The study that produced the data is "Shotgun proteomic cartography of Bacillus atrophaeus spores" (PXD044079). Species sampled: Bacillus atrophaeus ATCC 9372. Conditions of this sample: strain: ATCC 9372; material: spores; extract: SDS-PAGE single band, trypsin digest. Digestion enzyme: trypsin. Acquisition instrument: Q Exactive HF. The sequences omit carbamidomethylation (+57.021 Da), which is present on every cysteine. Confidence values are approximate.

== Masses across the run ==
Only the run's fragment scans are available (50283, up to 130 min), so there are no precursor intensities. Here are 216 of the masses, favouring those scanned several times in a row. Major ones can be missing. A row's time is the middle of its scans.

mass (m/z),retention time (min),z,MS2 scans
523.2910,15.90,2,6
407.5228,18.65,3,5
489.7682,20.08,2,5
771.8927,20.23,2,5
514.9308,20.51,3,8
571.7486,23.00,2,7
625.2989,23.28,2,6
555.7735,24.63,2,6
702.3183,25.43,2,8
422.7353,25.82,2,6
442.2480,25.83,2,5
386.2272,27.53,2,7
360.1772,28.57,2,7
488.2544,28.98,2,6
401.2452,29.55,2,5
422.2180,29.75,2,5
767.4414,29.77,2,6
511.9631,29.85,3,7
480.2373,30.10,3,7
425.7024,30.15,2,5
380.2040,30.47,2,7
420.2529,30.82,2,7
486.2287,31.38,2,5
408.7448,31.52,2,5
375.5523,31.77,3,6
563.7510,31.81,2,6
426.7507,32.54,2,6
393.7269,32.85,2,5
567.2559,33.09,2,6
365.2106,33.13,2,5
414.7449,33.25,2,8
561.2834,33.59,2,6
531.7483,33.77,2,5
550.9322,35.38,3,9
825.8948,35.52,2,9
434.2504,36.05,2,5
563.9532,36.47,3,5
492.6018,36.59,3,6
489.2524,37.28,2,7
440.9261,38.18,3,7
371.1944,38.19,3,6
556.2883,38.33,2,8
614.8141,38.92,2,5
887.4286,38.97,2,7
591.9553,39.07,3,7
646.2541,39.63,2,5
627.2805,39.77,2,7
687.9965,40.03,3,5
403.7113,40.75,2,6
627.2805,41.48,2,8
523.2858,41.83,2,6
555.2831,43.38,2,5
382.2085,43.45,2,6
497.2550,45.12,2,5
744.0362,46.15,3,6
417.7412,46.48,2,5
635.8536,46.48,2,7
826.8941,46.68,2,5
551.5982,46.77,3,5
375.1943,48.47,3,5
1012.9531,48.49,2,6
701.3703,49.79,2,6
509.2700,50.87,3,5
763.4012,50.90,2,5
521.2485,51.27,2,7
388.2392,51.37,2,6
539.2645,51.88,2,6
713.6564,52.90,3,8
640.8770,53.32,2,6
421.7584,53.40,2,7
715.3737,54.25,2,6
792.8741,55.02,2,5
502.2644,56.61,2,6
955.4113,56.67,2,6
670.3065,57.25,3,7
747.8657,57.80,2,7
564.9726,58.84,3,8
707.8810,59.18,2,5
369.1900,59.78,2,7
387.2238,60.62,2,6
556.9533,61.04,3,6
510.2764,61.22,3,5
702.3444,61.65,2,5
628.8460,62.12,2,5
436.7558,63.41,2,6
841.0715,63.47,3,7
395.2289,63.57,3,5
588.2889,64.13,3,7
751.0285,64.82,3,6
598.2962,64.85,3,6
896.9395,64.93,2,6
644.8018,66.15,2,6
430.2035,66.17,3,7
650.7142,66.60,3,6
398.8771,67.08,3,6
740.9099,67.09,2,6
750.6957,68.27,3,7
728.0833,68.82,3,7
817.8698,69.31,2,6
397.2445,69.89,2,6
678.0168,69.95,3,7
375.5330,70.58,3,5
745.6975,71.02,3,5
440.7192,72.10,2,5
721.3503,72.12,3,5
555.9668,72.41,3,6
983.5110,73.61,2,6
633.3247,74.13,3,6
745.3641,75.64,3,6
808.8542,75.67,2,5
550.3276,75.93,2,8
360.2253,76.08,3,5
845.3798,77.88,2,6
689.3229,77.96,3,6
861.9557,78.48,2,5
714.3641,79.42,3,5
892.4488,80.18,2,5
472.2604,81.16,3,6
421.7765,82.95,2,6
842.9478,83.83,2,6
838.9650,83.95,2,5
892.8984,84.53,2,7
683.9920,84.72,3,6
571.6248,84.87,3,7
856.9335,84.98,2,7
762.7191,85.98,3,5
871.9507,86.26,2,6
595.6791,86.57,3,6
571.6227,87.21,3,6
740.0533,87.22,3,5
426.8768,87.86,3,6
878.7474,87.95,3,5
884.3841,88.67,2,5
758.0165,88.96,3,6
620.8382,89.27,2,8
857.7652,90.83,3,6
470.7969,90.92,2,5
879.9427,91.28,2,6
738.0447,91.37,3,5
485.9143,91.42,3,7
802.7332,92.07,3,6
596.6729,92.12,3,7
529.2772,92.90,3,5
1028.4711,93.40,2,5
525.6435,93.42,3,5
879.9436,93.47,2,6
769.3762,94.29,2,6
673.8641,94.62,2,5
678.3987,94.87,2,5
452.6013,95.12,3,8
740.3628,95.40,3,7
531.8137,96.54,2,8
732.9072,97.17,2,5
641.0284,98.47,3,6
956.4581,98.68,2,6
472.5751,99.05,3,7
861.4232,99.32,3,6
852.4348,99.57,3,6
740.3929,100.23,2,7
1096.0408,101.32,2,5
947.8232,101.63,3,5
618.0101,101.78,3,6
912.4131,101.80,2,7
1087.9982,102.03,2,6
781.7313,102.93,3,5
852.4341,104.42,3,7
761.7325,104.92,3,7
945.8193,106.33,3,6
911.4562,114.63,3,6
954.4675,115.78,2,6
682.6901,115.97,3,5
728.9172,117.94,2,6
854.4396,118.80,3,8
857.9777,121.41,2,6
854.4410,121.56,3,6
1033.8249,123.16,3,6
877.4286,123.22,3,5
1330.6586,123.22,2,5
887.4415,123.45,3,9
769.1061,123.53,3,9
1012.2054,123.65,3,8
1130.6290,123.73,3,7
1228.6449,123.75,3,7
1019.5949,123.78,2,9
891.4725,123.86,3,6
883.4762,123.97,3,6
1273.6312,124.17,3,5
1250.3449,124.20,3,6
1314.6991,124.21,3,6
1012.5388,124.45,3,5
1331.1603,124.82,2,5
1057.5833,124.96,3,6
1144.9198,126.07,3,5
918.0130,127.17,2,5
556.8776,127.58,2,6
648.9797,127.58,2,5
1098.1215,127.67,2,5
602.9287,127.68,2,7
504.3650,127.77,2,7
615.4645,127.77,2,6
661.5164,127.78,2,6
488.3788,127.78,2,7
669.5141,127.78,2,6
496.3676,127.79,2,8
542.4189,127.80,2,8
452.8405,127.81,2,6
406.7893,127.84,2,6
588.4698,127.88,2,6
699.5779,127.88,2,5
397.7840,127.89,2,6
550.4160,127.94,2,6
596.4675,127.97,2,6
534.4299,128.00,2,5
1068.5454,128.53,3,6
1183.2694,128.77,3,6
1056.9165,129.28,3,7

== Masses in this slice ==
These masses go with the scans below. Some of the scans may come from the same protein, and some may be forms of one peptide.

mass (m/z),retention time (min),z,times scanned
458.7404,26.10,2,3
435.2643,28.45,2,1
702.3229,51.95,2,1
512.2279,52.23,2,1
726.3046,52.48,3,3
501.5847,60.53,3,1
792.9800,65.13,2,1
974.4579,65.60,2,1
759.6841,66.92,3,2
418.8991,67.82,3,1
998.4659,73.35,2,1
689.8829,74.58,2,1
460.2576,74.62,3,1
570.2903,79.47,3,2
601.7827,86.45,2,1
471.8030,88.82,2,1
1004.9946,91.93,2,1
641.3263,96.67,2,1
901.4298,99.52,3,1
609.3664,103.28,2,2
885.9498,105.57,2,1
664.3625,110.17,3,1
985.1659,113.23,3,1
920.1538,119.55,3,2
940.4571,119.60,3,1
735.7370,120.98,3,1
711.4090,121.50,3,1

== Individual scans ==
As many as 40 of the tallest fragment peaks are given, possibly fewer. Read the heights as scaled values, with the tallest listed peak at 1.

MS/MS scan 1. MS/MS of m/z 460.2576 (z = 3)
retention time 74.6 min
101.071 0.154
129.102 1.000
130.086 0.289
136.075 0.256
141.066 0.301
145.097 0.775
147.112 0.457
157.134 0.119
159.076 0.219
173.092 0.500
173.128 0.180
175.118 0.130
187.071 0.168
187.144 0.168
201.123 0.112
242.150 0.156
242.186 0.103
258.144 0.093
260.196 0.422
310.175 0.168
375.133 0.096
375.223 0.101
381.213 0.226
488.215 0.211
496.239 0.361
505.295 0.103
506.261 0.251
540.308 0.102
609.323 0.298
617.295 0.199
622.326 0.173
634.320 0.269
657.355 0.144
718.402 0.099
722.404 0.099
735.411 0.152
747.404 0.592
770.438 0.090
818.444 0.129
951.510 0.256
Marked peaks:
- 101.071: Imm-Q
- 129.102: y1-H2O
- 130.086: y1-NH3
- 136.075: Imm-Y
- 147.112: y1
- 159.076: a2
- 187.071: b2
- 310.175: y2
- 381.213: y3
- 496.239: y4
- 540.308: y9^2
- 609.323: y5
- 657.355: b6
- 722.404: y6
- 770.438: b7
- 951.510: y8
Sequence: ADLKTQIIDAYK
Estimated confidence: almost certain
Runners-up: none in contention
From: NAD(P)H-flavin oxidoreductase (BATR1942_01490, A0ABM5LTT6)

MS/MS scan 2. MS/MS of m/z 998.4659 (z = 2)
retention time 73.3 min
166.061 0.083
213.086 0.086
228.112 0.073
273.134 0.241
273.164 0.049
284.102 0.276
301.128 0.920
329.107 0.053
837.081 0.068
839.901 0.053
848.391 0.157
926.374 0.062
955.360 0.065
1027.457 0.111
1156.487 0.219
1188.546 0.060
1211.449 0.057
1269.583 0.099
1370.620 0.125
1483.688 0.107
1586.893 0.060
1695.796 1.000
Marked peaks:
- 213.086: PD internal
- 273.134: a2
- 301.128: b2
- 839.901: y14-NH3^2
- 848.391: y14^2
- 1027.457: y8
- 1156.487: y9
- 1269.583: y10
- 1370.620: y11
- 1483.688: y12
- 1695.796: y14
Sequence: YHPDLTIETCTYNVNR
Estimated confidence: highly likely
Runners-up: none in contention
From: Phosphatidylglycerophosphatase A (BATR1942_13965, A0ABM5M109)

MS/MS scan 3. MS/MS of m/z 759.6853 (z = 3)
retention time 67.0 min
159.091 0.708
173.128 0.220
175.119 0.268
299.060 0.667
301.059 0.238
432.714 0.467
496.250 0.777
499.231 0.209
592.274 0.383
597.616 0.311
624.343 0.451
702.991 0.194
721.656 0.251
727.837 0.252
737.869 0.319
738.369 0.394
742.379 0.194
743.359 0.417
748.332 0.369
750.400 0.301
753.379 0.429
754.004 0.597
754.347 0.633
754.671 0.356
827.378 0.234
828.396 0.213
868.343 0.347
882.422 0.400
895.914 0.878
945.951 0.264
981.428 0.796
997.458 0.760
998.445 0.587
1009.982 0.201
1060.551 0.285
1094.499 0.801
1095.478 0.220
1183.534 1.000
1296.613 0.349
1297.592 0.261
Marked peaks:
- 159.091: Imm-W
- 175.119: y1
- 432.714: y7-H2O^2
- 496.250: y4
- 499.231: y8^2
- 592.274: y9^2
- 624.343: y5
- 753.379: y6
- 754.004: precursor-NH3^3
- 827.378: y13^2
- 868.343: b8
- 882.422: y7
- 895.914: y14^2
- 981.428: b9
- 997.458: y8
- 1009.982: y16^2
- 1094.499: b10
- 1183.534: y9
- 1296.613: y10
Sequence: NGSEVHDEIIWDEEKGYTR
Estimated confidence: almost certain
Runners-up: none in contention
From: Chorismate synthase (aroC, A0ABM5LY20)

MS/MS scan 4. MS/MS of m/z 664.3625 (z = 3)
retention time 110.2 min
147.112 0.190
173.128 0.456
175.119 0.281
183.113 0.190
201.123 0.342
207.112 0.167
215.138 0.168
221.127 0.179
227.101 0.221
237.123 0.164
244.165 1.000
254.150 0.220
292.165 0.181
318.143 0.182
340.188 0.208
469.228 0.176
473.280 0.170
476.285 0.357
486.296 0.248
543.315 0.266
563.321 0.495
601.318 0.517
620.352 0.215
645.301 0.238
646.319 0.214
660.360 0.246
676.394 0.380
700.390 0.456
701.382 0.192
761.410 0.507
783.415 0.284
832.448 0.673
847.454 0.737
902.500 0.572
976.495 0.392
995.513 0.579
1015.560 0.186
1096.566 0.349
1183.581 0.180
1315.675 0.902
Marked peaks:
- 147.112: y1
- 173.128: a2
- 183.113: b2-H2O
- 201.123: b2
- 227.101: PE internal
- 244.165: y2
- 254.150: b3-H2O
- 292.165: YK internal
- 340.188: IPE internal
- 469.228: PEIE internal
- 476.285: AYKI internal
- 486.296: y4
- 563.321: b5
- 601.318: y5
- 676.394: b6
- 700.390: y6
- 847.454: y7
- 902.500: b8
- 976.495: y8
- 1315.675: y11
Sequence: LSAYKIPEIEFVDELPK
Estimated confidence: almost certain
Runners-up: none in contention
From: Acyl-CoA ligase (BATR1942_20805, A0ABM5M4F2)

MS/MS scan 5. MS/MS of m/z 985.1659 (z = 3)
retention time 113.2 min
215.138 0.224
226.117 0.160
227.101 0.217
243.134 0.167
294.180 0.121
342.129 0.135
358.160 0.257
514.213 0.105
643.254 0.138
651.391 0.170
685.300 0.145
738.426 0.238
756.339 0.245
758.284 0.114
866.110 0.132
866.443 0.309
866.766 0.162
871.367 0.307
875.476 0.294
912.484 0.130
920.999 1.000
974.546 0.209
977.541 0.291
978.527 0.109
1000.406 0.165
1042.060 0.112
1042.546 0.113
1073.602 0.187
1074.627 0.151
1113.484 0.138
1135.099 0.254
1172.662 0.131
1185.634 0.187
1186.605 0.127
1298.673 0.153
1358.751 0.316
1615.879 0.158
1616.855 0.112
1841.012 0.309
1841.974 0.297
Marked peaks:
- 215.138: a2
- 226.117: PQ internal
- 227.101: PE internal
- 243.134: b2
- 294.180: y2
- 342.129: EDP internal
- 358.160: b3
- 514.213: PETGE internal
- 643.254: PETGEE internal
- 651.391: y5
- 685.300: b6
- 738.426: y6
- 866.110: y24^3
- 866.443: y24^3 iso1
- 871.367: b8
- 875.476: y7
- 912.484: y17-NH3^2
- 920.999: y17^2
- 974.546: y8
- 977.541: y18^2
- 1000.406: b9
- 1042.060: y19^2
- 1073.602: y9
- 1113.484: b10
- 1135.099: y21^2
- 1172.662: y10
- 1185.634: y22^2
- 1298.673: y24^2
- 1358.751: y12
- 1615.879: y15
- 1841.012: y17
Sequence: IEDPETGEELPQGSIGEVVVHSPFLFK
Estimated confidence: almost certain
Runners-up: none in contention
From: Acyl-CoA ligase (BATR1942_20805, A0ABM5M4F2)

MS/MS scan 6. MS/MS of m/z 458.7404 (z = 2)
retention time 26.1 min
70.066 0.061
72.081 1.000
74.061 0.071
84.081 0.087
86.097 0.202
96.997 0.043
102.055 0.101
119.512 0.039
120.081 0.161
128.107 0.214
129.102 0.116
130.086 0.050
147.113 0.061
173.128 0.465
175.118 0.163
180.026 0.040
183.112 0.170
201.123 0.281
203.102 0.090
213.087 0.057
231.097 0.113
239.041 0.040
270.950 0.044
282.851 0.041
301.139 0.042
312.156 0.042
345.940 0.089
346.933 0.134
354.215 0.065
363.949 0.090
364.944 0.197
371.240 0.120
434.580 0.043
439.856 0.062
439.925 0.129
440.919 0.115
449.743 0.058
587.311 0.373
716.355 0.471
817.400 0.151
Marked peaks:
- 70.066: Imm-P
- 72.081: Imm-V
- 74.061: Imm-T
- 102.055: Imm-E
- 173.128: a2
- 175.118: y1
- 183.112: b2-H2O
- 201.123: b2
- 203.102: TE-CO internal
- 213.087: TE-H2O internal
- 231.097: TE internal
- 312.156: b3-H2O
- 354.215: y3-NH3
- 371.240: y3
- 587.311: y5
- 716.355: y6
- 817.400: y7
Sequence: VTEESPVR
Estimated confidence: almost certain
Runners-up: none in contention
From: Chorismate synthase (aroC, A0ABM5LY20)

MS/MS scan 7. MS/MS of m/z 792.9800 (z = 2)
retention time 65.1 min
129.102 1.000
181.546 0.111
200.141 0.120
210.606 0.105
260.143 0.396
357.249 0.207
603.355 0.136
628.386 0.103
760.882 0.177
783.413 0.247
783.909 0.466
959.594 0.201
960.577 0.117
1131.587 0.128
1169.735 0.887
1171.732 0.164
Marked peaks:
- 129.102: a2
- 260.143: a3
- 357.249: y3
- 603.355: PTLYK internal
- 959.594: y8
- 1169.735: y10
Sequence: GVMKPIPTLYKPLK
Estimated confidence: about even
Runners-up: none in contention
From: Chorismate synthase (aroC, A0ABM5LY20), if the peptide is right

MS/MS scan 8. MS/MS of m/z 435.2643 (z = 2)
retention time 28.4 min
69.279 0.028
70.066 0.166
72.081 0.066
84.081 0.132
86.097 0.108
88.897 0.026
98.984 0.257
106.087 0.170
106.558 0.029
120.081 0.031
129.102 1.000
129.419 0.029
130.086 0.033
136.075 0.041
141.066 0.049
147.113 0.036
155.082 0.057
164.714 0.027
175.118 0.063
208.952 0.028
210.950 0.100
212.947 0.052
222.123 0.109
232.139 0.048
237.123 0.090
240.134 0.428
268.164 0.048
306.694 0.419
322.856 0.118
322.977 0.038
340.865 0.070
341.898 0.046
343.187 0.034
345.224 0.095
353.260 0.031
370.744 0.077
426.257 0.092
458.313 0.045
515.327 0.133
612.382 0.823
Marked peaks:
- 70.066: Imm-P
- 84.081: Imm-K-NH3
- 86.097: Imm-L/I
- 155.082: PG internal
- 175.118: y1
- 232.139: y2
- 240.134: b2-H2O
- 268.164: PGI internal
- 306.694: y6^2
- 345.224: y3
- 370.744: y7^2
- 426.257: precursor-H2O^2
- 458.313: y4
- 515.327: y5
- 612.382: y6
Sequence: EKPGILGR
Estimated confidence: almost certain
Runners-up: none in contention
From: Phosphatidylglycerophosphatase A (BATR1942_13965, A0ABM5M109)

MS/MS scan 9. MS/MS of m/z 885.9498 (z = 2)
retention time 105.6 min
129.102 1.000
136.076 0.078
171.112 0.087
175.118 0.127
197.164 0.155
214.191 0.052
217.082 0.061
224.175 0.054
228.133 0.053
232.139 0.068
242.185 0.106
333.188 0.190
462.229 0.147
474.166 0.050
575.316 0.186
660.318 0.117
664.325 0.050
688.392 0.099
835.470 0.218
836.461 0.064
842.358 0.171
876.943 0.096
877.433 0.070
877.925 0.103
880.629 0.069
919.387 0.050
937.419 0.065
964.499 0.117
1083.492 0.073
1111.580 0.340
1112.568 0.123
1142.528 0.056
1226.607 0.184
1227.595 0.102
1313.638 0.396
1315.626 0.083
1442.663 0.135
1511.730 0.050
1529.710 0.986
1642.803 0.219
Marked peaks:
- 175.118: y1
- 214.191: a2
- 217.082: SE internal
- 224.175: b2-H2O
- 232.139: y2
- 242.185: b2
- 333.188: y3
- 462.229: y4
- 575.316: y5
- 660.318: b6
- 688.392: y6
- 835.470: y7
- 876.943: precursor-H2O^2
- 877.433: precursor-NH3^2
- 919.387: b8-NH3
- 964.499: y8
- 1083.492: b9
- 1111.580: y9
- 1226.607: y10
- 1313.638: y11
- 1442.663: y12
- 1511.730: y13-H2O
- 1529.710: y13
- 1642.803: y14
Sequence: KISESDFEFILETGR
Estimated confidence: almost certain
Runners-up: none in contention
From: NAD(P)H-flavin oxidoreductase (BATR1942_01490, A0ABM5LTT6)

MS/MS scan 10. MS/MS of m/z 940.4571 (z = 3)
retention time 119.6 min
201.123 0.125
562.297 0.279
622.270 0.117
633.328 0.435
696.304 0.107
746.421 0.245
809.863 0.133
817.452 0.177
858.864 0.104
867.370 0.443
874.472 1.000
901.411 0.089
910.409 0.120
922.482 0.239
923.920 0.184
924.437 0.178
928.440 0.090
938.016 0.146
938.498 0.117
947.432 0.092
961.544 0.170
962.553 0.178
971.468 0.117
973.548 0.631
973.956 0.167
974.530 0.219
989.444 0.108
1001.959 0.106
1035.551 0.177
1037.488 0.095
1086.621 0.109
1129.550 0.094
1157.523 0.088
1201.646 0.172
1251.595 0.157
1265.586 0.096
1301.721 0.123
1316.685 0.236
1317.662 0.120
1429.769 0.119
Marked peaks:
- 562.297: y6
- 622.270: b11^2
- 633.328: y7
- 746.421: y8
- 809.863: b14^2
- 817.452: y9
- 858.864: b15-NH3^2
- 867.370: b15^2
- 874.472: y10
- 923.920: b16^2
- 973.548: y11
- 1001.959: b18^2
- 1037.488: b19^2
- 1086.621: y12
- 1129.550: b21^2
- 1201.646: y13
- 1316.685: y14
- 1429.769: y15
Sequence: LNDKSTGECHTFLDDIVGAIAAAASSR
Estimated confidence: highly likely
Runners-up: none in contention
From: Phosphatidylglycerophosphatase A (BATR1942_13965, A0ABM5M109)

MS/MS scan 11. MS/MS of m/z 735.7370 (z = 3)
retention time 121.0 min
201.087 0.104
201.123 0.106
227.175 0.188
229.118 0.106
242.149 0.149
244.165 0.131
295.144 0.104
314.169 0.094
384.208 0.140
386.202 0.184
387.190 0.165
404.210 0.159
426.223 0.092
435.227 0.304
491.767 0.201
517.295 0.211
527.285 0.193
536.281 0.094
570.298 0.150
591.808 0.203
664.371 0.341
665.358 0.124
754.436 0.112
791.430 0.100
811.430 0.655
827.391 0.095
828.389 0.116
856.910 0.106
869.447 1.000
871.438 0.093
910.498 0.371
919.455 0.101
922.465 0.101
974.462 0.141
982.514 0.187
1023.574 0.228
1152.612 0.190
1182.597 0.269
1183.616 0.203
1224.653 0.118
Marked peaks:
- 201.087: AE internal
- 201.123: VE-CO internal
- 229.118: VE internal
- 242.149: LQ internal
- 295.144: FF internal
- 314.169: EIA internal
- 386.202: y3-H2O
- 387.190: y3-NH3
- 404.210: y3
- 426.223: b8-H2O^2
- 435.227: b8^2
- 491.767: b9^2
- 517.295: y4
- 527.285: b10^2
- 536.281: FFLQ internal
- 570.298: b5
- 591.808: b11^2
- 664.371: y5
- 665.358: b6-H2O
- 811.430: y6
- 869.447: b8
- 910.498: y7
- 982.514: b9
- 1023.574: y8
- 1152.612: y9
- 1182.597: b11
Sequence: QRGVEIADIAELVFFLQEK
Estimated confidence: almost certain
Runners-up: none in contention
From: Phosphatidylglycerophosphatase A (BATR1942_13965, A0ABM5M109)

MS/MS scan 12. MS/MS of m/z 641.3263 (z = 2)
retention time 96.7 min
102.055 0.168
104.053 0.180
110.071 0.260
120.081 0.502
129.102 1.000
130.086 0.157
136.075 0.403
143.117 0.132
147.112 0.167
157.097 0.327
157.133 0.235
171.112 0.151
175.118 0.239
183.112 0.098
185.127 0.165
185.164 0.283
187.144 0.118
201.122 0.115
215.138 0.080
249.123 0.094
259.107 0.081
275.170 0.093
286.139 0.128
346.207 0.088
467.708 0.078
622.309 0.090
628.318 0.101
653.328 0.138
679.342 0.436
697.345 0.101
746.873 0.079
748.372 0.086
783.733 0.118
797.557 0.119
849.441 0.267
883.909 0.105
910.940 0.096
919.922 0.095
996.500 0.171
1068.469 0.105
Marked peaks:
- 102.055: Imm-E
- 120.081: Imm-F
- 129.102: a2
- 130.086: y1-NH3
- 143.117: GI-CO internal
- 147.112: y1
- 157.097: b2
- 171.112: GI internal
- 275.170: y3
- 286.139: b3
- 346.207: y4
- 622.309: y6
- 679.342: y7
- 849.441: y9
- 996.500: y10
Sequence: GVEFGIGFEAAGK
Estimated confidence: almost certain
Runners-up: none in contention
From: Chorismate synthase (aroC, A0ABM5LY20)

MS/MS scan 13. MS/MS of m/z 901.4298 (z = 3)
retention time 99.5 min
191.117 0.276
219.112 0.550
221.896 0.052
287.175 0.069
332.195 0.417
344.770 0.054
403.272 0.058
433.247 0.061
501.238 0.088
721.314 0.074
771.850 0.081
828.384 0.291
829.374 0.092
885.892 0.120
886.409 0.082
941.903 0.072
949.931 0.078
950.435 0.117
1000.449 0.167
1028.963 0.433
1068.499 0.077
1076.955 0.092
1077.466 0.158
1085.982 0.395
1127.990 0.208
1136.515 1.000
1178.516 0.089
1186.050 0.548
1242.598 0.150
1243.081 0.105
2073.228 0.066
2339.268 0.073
Marked peaks:
- 191.117: a2
- 219.112: b2
- 332.195: b3
- 721.314: y11^2
- 771.850: y12^2
- 828.384: y13^2
- 885.892: y14^2
- 949.931: y15^2
- 950.435: y15^2 iso1
- 1000.449: y16^2
- 1028.963: y17^2
- 1077.466: y18-NH3^2
- 1085.982: y18^2
- 1127.990: y19-NH3^2
- 1136.515: y19^2
- 1186.050: y20^2
- 1242.598: y21^2
Sequence: AFIVTNGTQDLTEEDVTRFCTER
Estimated confidence: almost certain
Runners-up: none in contention
From: Acyl-CoA ligase (BATR1942_20805, A0ABM5M4F2)

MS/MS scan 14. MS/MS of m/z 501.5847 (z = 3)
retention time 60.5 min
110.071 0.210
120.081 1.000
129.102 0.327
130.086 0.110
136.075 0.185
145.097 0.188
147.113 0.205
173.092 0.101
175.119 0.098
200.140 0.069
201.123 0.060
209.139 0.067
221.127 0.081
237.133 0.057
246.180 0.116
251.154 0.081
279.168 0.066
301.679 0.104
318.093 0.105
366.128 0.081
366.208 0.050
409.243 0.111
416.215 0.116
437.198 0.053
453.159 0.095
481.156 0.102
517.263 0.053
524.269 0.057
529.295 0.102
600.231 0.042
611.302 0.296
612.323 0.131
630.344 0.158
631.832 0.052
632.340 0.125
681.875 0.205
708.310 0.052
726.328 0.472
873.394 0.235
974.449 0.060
Marked peaks:
- 120.081: Imm-F
- 129.102: y1-H2O
- 130.086: y1-NH3
- 136.075: Imm-Y
- 145.097: a2
- 147.113: y1
- 173.092: b2
- 200.140: AK internal
- 246.180: y2
- 318.093: DSD internal
- 366.128: SDY internal
- 409.243: y3
- 416.215: b4
- 437.198: y7^2
- 481.156: DSDY internal
- 524.269: y4
- 529.295: b5
- 611.302: y5
- 630.344: b6
- 708.310: y6-H2O
- 726.328: y6
- 873.394: y7
- 974.449: y8
Sequence: TAKDITFDSDYVK
Estimated confidence: almost certain
Runners-up: none in contention
From: NAD(P)H-flavin oxidoreductase (BATR1942_01490, A0ABM5LTT6)

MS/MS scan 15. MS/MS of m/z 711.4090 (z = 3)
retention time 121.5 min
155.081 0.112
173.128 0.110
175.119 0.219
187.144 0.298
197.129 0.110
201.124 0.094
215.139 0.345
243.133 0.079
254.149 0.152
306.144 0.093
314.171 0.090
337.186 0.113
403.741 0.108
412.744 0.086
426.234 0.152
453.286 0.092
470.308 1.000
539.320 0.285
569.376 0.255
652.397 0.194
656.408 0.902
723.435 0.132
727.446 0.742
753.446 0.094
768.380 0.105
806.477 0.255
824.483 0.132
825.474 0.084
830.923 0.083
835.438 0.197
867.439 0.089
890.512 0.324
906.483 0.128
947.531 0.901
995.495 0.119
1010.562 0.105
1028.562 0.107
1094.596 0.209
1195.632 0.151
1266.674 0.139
Marked peaks:
- 155.081: PG internal
- 173.128: VT-CO internal
- 175.119: y1
- 187.144: a2
- 197.129: b2-H2O
- 201.124: VT internal
- 215.139: b2
- 254.149: PGV internal
- 306.144: TFG internal
- 426.234: PGVTA internal
- 453.286: y4-NH3
- 470.308: y4
- 539.320: PGVTAL internal
- 569.376: y5
- 656.408: y6
- 727.446: y7
- 753.446: b8
- 890.512: y8
- 947.531: y9
- 1094.596: y10
- 1266.674: y12
Sequence: ITPGVTALLATFGYASVPVVR
Estimated confidence: almost certain
Runners-up: none in contention
From: Molybdopterin molybdenumtransferase (BATR1942_04905, A0ABM5LW08)

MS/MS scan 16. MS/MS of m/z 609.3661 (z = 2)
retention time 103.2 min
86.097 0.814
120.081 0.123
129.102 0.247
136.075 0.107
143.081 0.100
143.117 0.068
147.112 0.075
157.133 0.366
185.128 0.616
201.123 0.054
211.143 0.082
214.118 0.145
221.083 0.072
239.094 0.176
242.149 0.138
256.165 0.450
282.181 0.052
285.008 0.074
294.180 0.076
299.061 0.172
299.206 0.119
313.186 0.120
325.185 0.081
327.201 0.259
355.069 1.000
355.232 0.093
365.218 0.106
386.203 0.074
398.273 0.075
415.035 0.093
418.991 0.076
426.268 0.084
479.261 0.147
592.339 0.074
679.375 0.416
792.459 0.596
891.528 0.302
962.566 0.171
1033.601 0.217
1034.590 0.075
Marked peaks:
- 86.097: Imm-L/I
- 120.081: Imm-F
- 129.102: y1-H2O
- 143.081: AA internal
- 147.112: y1
- 157.133: a2
- 185.128: b2
- 201.123: LS internal
- 214.118: AAA internal
- 242.149: AAV internal
- 256.165: b3
- 294.180: y2
- 299.206: a4
- 313.186: AAAV internal
- 327.201: b4
- 355.232: AAVL internal
- 365.218: y3
- 386.203: SINA internal
- 398.273: a5
- 426.268: b5
- 479.261: y4
- 592.339: y5
- 679.375: y6
- 792.459: y7
- 891.528: y8
- 962.566: y9
- 1033.601: y10
Sequence: LAAAVLSINAFK
Estimated confidence: almost certain
Runners-up: none in contention
From: Chorismate synthase (aroC, A0ABM5LY20)

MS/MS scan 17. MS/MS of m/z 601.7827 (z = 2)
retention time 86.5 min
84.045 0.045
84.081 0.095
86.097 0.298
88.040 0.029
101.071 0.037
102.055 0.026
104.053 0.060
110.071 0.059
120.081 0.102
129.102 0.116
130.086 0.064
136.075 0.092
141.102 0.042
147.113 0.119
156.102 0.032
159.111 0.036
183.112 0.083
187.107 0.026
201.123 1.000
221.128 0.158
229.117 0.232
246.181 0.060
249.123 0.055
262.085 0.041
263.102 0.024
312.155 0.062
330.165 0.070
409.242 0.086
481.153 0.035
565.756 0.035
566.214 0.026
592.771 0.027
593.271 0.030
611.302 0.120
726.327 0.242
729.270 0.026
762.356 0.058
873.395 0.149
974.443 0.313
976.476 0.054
Relative to scan 14, the neutral mass is about 300.18 Da lighter. Shared peaks include that scan's y1, y2, y3, y5, y6, y7 and y8. Moved by the same mass: that scan's b5 to 229.117 (b2 here), b6 to 330.165 (b3 here).
Marked peaks:
- 84.081: Imm-K-NH3
- 86.097: Imm-L/I
- 88.040: a1
- 120.081: Imm-F
- 129.102: y1-H2O
- 130.086: y1-NH3
- 136.075: Imm-Y
- 147.113: y1
- 201.123: a2
- 221.128: TF-CO internal
- 229.117: b2
- 246.181: y2
- 249.123: TF internal
- 263.102: FD internal
- 312.155: b3-H2O
- 330.165: b3
- 409.242: y3
- 481.153: DSDY internal
- 592.771: precursor-H2O^2
- 593.271: precursor-NH3^2
- 611.302: y5
- 726.327: y6
- 873.395: y7
- 974.443: y8
Sequence: DITFDSDYVK
Estimated confidence: almost certain
Runners-up: none in contention
From: NAD(P)H-flavin oxidoreductase (BATR1942_01490, A0ABM5LTT6)

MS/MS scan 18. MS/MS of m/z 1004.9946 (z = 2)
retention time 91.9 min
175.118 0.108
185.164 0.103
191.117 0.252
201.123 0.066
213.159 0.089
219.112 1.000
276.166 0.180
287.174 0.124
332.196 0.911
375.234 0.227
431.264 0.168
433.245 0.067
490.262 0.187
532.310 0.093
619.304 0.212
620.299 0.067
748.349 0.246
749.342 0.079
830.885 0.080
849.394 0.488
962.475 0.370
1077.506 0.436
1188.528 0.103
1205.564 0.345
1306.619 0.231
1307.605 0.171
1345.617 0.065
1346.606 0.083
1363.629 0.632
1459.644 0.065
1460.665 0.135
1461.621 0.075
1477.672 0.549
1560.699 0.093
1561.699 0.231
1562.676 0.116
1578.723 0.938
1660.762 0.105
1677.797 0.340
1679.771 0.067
Marked peaks:
- 175.118: y1
- 185.164: IV-CO internal
- 191.117: a2
- 201.123: VT internal
- 213.159: IV internal
- 219.112: b2
- 276.166: y2
- 332.196: b3
- 375.234: y3
- 431.264: b4
- 490.262: y4
- 532.310: b5
- 619.304: y5
- 748.349: y6
- 830.885: y15-NH3^2
- 849.394: y7
- 962.475: y8
- 1077.506: y9
- 1188.528: y10-NH3
- 1205.564: y10
- 1306.619: y11
- 1345.617: y12-H2O
- 1346.606: y12-NH3
- 1363.629: y12
- 1477.672: y13
- 1560.699: y14-H2O
- 1561.699: y14-NH3
- 1578.723: y14
- 1660.762: y15-NH3
- 1677.797: y15
Sequence: AFIVTNGTQDLTEEDVTR
Estimated confidence: almost certain
Runners-up: none in contention
From: Acyl-CoA ligase (BATR1942_20805, A0ABM5M4F2)

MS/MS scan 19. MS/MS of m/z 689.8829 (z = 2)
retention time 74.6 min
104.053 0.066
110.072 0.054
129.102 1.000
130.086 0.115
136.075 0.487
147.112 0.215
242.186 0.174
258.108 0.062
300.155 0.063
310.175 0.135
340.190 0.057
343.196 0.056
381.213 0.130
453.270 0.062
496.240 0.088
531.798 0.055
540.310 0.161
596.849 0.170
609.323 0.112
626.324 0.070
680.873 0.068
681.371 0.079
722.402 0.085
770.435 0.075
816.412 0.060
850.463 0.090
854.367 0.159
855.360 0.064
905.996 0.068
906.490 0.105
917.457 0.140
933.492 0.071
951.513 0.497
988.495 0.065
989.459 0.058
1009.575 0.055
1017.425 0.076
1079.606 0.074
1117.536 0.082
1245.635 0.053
The same neutral mass as scan 1, in a different charge state and at about the same time. Recurring here: scan 1's y1, y2, y3, y4, y5, y6, y8 and y9^2.
Marked peaks:
- 129.102: y1-H2O
- 130.086: y1-NH3
- 136.075: Imm-Y
- 147.112: y1
- 242.186: LK internal
- 300.155: b3
- 310.175: y2
- 343.196: TQI internal
- 381.213: y3
- 496.240: y4
- 531.798: y9-NH3^2
- 540.310: y9^2
- 596.849: y10^2
- 609.323: y5
- 680.873: precursor-H2O^2
- 681.371: precursor-NH3^2
- 722.402: y6
- 770.435: b7
- 850.463: y7
- 951.513: y8
- 1079.606: y9
Sequence: ADLKTQIIDAYK
Estimated confidence: almost certain
Runners-up: none in contention
From: NAD(P)H-flavin oxidoreductase (BATR1942_01490, A0ABM5LTT6)

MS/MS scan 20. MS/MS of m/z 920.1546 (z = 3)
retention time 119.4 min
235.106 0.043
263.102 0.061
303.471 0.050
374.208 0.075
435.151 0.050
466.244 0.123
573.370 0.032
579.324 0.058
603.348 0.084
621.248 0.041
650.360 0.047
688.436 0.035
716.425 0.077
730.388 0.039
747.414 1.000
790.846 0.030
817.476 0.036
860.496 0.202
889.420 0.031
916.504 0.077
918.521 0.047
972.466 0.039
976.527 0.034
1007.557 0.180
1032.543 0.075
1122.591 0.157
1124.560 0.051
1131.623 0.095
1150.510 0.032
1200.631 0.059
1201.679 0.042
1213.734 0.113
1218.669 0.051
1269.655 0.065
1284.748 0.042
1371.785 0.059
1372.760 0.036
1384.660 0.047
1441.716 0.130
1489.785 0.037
Marked peaks:
- 235.106: DF-CO internal
- 263.102: DF internal
- 374.208: y6^2
- 435.151: GDFD internal
- 466.244: y3
- 579.324: y4
- 603.348: b5
- 650.360: y5
- 688.436: a6
- 716.425: b6
- 730.388: y6-NH3
- 747.414: y6
- 817.476: b7
- 860.496: y7
- 918.521: b8
- 1007.557: y8
- 1122.591: y9
- 1131.623: b11
- 1218.669: b12
- 1269.655: y10
- 1441.716: y12
- 1489.785: b15
Sequence: KVDFLLTTGGVSVGDFDFLPAIYQR
Estimated confidence: almost certain
Runners-up: none in contention
From: Molybdopterin molybdenumtransferase (BATR1942_04905, A0ABM5LW08)

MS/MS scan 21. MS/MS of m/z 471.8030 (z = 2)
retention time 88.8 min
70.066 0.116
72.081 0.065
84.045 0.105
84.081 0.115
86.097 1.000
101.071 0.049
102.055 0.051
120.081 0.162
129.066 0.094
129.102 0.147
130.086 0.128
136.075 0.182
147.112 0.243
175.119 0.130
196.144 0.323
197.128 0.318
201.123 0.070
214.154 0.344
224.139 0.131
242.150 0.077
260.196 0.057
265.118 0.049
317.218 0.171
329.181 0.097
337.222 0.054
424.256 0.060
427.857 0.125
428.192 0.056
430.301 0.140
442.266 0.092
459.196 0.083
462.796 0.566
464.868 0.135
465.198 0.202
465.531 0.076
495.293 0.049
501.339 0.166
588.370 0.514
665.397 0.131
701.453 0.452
Marked peaks:
- 84.045: Imm-Q-NH3
- 84.081: Imm-K-NH3
- 86.097: Imm-L/I
- 101.071: a1
- 129.102: y1-H2O
- 130.086: y1-NH3
- 147.112: y1
- 201.123: LS internal
- 214.154: a2
- 224.139: b2-H2O
- 242.150: b2
- 260.196: y2
- 317.218: y3
- 329.181: SALG internal
- 337.222: b3-H2O
- 424.256: b4-H2O
- 430.301: y4
- 442.266: b4
- 462.796: precursor-H2O^2
- 495.293: b5-H2O
- 501.339: y5
- 588.370: y6
- 665.397: b7-H2O
- 701.453: y7
Sequence: QILSALGIK
Estimated confidence: almost certain
Runners-up: none in contention
From: Chorismate synthase (aroC, A0ABM5LY20)

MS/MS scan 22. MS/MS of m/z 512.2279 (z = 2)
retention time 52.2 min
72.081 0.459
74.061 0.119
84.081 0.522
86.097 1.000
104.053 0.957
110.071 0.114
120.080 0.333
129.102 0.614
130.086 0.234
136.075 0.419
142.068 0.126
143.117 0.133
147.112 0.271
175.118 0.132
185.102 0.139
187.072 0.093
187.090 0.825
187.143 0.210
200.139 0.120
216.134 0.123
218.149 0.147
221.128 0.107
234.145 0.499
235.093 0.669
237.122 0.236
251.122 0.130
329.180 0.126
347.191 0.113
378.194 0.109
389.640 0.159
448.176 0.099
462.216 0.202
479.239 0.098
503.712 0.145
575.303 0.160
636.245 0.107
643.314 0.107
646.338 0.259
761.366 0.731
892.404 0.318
Marked peaks:
- 84.081: Imm-K-NH3
- 86.097: Imm-L/I
- 104.053: Imm-M
- 129.102: y1-H2O
- 130.086: y1-NH3
- 147.112: y1
- 187.072: DA internal
- 200.139: y2-H2O
- 218.149: y2
- 235.093: a2
- 329.180: y3-H2O
- 347.191: y3
- 462.216: y4
- 503.712: precursor-NH3^2
- 575.303: y5
- 646.338: y6
- 761.366: y7
- 892.404: y8
Sequence: MMDAIDEAK
Estimated confidence: almost certain
Runners-up: none in contention
From: Chorismate synthase (aroC, A0ABM5LY20)

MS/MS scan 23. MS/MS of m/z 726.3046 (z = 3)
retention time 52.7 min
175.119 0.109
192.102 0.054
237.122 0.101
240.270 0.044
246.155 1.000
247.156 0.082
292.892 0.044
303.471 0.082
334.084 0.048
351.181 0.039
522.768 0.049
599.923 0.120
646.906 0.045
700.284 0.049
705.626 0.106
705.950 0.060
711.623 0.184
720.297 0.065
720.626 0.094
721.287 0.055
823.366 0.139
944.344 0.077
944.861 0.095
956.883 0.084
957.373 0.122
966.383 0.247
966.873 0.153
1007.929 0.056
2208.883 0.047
Marked peaks: no ion series assigned
Sequence: none found

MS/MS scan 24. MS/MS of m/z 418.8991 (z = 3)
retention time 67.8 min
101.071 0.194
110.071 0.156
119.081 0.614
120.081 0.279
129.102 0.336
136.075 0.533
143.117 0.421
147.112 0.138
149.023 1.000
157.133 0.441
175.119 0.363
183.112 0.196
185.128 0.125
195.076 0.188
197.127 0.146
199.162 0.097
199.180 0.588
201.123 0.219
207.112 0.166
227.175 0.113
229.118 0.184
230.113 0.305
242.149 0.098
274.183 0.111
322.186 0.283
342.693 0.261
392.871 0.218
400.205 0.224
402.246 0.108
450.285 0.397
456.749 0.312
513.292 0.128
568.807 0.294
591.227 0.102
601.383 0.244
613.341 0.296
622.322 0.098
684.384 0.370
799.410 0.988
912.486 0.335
Marked peaks:
- 101.071: Imm-Q
- 120.081: Imm-F
- 136.075: Imm-Y
- 175.119: y1
- 199.180: II-CO internal
- 201.123: ID-CO internal
- 227.175: II internal
- 229.118: ID internal
- 230.113: b2
- 242.149: QI internal
- 322.186: y2
- 342.693: y5^2
- 400.205: y6^2
- 450.285: y3
- 456.749: y7^2
- 513.292: y8^2
- 568.807: y9-NH3^2
- 613.341: y4
- 684.384: y5
- 799.410: y6
- 912.486: y7
Sequence: TQIIDAYKFR
Estimated confidence: almost certain
Runners-up: none in contention
From: NAD(P)H-flavin oxidoreductase (BATR1942_01490, A0ABM5LTT6)

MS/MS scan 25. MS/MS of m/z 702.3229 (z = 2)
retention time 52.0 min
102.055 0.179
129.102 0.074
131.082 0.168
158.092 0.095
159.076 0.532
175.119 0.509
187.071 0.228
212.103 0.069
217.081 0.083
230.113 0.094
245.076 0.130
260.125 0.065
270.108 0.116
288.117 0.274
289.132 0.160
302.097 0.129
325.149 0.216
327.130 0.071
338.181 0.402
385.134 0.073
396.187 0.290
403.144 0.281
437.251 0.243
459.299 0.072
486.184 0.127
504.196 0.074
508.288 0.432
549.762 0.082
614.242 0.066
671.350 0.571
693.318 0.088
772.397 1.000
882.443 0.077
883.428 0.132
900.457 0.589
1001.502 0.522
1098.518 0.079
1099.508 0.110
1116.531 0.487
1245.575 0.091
Marked peaks:
- 102.055: Imm-E
- 131.082: a2
- 158.092: y1-NH3
- 159.076: b2
- 175.119: y1
- 187.071: GE internal
- 212.103: TQ-H2O internal
- 217.081: DT internal
- 230.113: TQ internal
- 245.076: ED internal
- 260.125: a3
- 270.108: b3-H2O
- 288.117: b3
- 302.097: GED internal
- 338.181: y2
- 385.134: b4-H2O
- 403.144: b4
- 437.251: y3
- 486.184: b5-H2O
- 504.196: b5
- 508.288: y4
- 549.762: y9-H2O^2
- 614.242: b6-H2O
- 671.350: y5
- 693.318: precursor-H2O^2
- 772.397: y6
- 882.443: y7-H2O
- 883.428: y7-NH3
- 900.457: y7
- 1001.502: y8
- 1098.518: y9-H2O
- 1099.508: y9-NH3
- 1116.531: y9
- 1245.575: y10
Sequence: TGEDTQTYAVYR
Estimated confidence: almost certain
Runners-up: none in contention
From: Acyl-CoA ligase (BATR1942_20805, A0ABM5M4F2)

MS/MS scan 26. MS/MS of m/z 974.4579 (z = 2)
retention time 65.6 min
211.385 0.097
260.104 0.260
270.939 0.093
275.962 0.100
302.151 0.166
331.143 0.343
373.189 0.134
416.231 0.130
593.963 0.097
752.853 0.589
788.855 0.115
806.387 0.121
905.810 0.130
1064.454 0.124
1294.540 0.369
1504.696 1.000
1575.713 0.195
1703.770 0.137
Marked peaks:
- 260.104: MGA internal
- 302.151: b3
- 331.143: MGAA internal
- 373.189: b4
- 752.853: y12^2
- 806.387: y6
- 1064.454: y8
- 1294.540: y10
- 1504.696: y12
- 1575.713: y13
- 1703.770: y15
Sequence: IMGAAPITEEEENEMKR
Estimated confidence: highly likely
Runners-up: none in contention
From: Chorismate synthase (aroC, A0ABM5LY20)

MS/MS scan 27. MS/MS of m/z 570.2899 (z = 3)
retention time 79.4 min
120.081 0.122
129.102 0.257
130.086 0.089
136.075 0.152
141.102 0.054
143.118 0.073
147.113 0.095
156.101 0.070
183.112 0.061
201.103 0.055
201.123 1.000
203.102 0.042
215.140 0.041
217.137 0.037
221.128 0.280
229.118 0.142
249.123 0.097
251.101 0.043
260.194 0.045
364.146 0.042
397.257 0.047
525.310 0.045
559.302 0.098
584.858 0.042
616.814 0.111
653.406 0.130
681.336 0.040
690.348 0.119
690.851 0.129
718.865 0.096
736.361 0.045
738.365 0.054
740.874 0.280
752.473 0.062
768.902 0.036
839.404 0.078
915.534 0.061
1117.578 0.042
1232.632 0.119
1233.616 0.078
Relative to scan 17, the neutral mass is about 506.30 Da heavier. Shared peaks include that scan's b2 and y1. Shifted by that mass: that scan's y2 to 752.473 (y6 here), y3 to 915.534 (y7 here), y5 to 1117.578 (y9 here), y6 to 1232.632 (y10 here).
Marked peaks:
- 120.081: Imm-F
- 129.102: y1-H2O
- 130.086: y1-NH3
- 136.075: Imm-Y
- 147.113: y1
- 201.123: a2
- 215.140: IT internal
- 221.128: TF-CO internal
- 229.118: b2
- 249.123: TF internal
- 260.194: y2
- 364.146: TFD internal
- 397.257: y3
- 525.310: y4
- 559.302: y9^2
- 616.814: y10^2
- 653.406: y5
- 681.336: y11-H2O^2
- 690.348: y11^2
- 690.851: y11^2 iso1
- 740.874: y12^2
- 752.473: y6
- 915.534: y7
- 1117.578: y9
- 1232.632: y10
Sequence: DITFDSDYVKQHLK
Estimated confidence: almost certain
Runners-up: none in contention
From: NAD(P)H-flavin oxidoreductase (BATR1942_01490, A0ABM5LTT6)

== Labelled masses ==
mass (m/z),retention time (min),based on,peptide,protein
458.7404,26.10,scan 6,VTEESPVR,aroC
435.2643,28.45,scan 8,EKPGILGR,Phosphatidylglycerophosphatase A (A0ABM5M109)
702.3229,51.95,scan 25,TGEDTQTYAVYR,Acyl-CoA ligase (A0ABM5M4F2)
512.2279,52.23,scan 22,MMDAIDEAK,aroC
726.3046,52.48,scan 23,unassigned,-
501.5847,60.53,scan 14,TAKDITFDSDYVK,NAD(P)H-flavin oxidoreductase (A0ABM5LTT6)
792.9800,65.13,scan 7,GVMKPIPTLYKPLK (uncertain),"aroC, if the peptide is right"
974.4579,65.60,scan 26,IMGAAPITEEEENEMKR,aroC
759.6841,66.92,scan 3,NGSEVHDEIIWDEEKGYTR,aroC
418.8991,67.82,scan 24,TQIIDAYKFR,NAD(P)H-flavin oxidoreductase (A0ABM5LTT6)
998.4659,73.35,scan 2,YHPDLTIETCTYNVNR,Phosphatidylglycerophosphatase A (A0ABM5M109)
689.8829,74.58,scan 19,ADLKTQIIDAYK,NAD(P)H-flavin oxidoreductase (A0ABM5LTT6)
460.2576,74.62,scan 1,ADLKTQIIDAYK,NAD(P)H-flavin oxidoreductase (A0ABM5LTT6)
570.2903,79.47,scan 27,DITFDSDYVKQHLK,NAD(P)H-flavin oxidoreductase (A0ABM5LTT6)
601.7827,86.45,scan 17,DITFDSDYVK,NAD(P)H-flavin oxidoreductase (A0ABM5LTT6)
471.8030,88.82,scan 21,QILSALGIK,aroC
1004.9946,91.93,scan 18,AFIVTNGTQDLTEEDVTR,Acyl-CoA ligase (A0ABM5M4F2)
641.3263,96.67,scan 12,GVEFGIGFEAAGK,aroC
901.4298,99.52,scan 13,AFIVTNGTQDLTEEDVTRFCTER,Acyl-CoA ligase (A0ABM5M4F2)
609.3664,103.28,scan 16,LAAAVLSINAFK,aroC
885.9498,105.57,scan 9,KISESDFEFILETGR,NAD(P)H-flavin oxidoreductase (A0ABM5LTT6)
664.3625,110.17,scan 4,LSAYKIPEIEFVDELPK,Acyl-CoA ligase (A0ABM5M4F2)
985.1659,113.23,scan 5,IEDPETGEELPQGSIGEVVVHSPFLFK,Acyl-CoA ligase (A0ABM5M4F2)
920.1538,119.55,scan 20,KVDFLLTTGGVSVGDFDFLPAIYQR,Molybdopterin molybdenumtransferase (A0ABM5LW08)
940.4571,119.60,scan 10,LNDKSTGECHTFLDDIVGAIAAAASSR,Phosphatidylglycerophosphatase A (A0ABM5M109)
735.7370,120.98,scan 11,QRGVEIADIAELVFFLQEK,Phosphatidylglycerophosphatase A (A0ABM5M109)
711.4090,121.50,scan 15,ITPGVTALLATFGYASVPVVR,Molybdopterin molybdenumtransferase (A0ABM5LW08)

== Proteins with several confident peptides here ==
- Scans 1, 9, 14, 17, 19, 24 and 27: 6 peptides of NAD(P)H-flavin oxidoreductase (BATR1942_01490, A0ABM5LTT6). These scans cover residues 2-15, 26-40 and 89-105 of its 221 residues.
- Scans 2, 8, 10 and 11: 4 peptides of Phosphatidylglycerophosphatase A (BATR1942_13965, A0ABM5M109). These scans cover residues 20-54 and 123-157 of its 166 residues.
- Scans 3, 6, 12, 16, 21, 22 and 26: 7 peptides of Chorismate synthase (aroC, A0ABM5LY20). These scans cover residues 87-103, 150-158, 185-192, 202-210 and 245-288 of its 390 residues. Scan 7 may belong here too.
- Scans 4, 5, 13, 18 and 25: 5 peptides of Acyl-CoA ligase (BATR1942_20805, A0ABM5M4F2). These scans cover residues 23-34, 337-363 and 446-485 of its 503 residues.
- Scans 15 and 20: 2 peptides of Molybdopterin molybdenumtransferase (BATR1942_04905, A0ABM5LW08). These scans cover residues 164-184 and 251-275 of its 430 residues.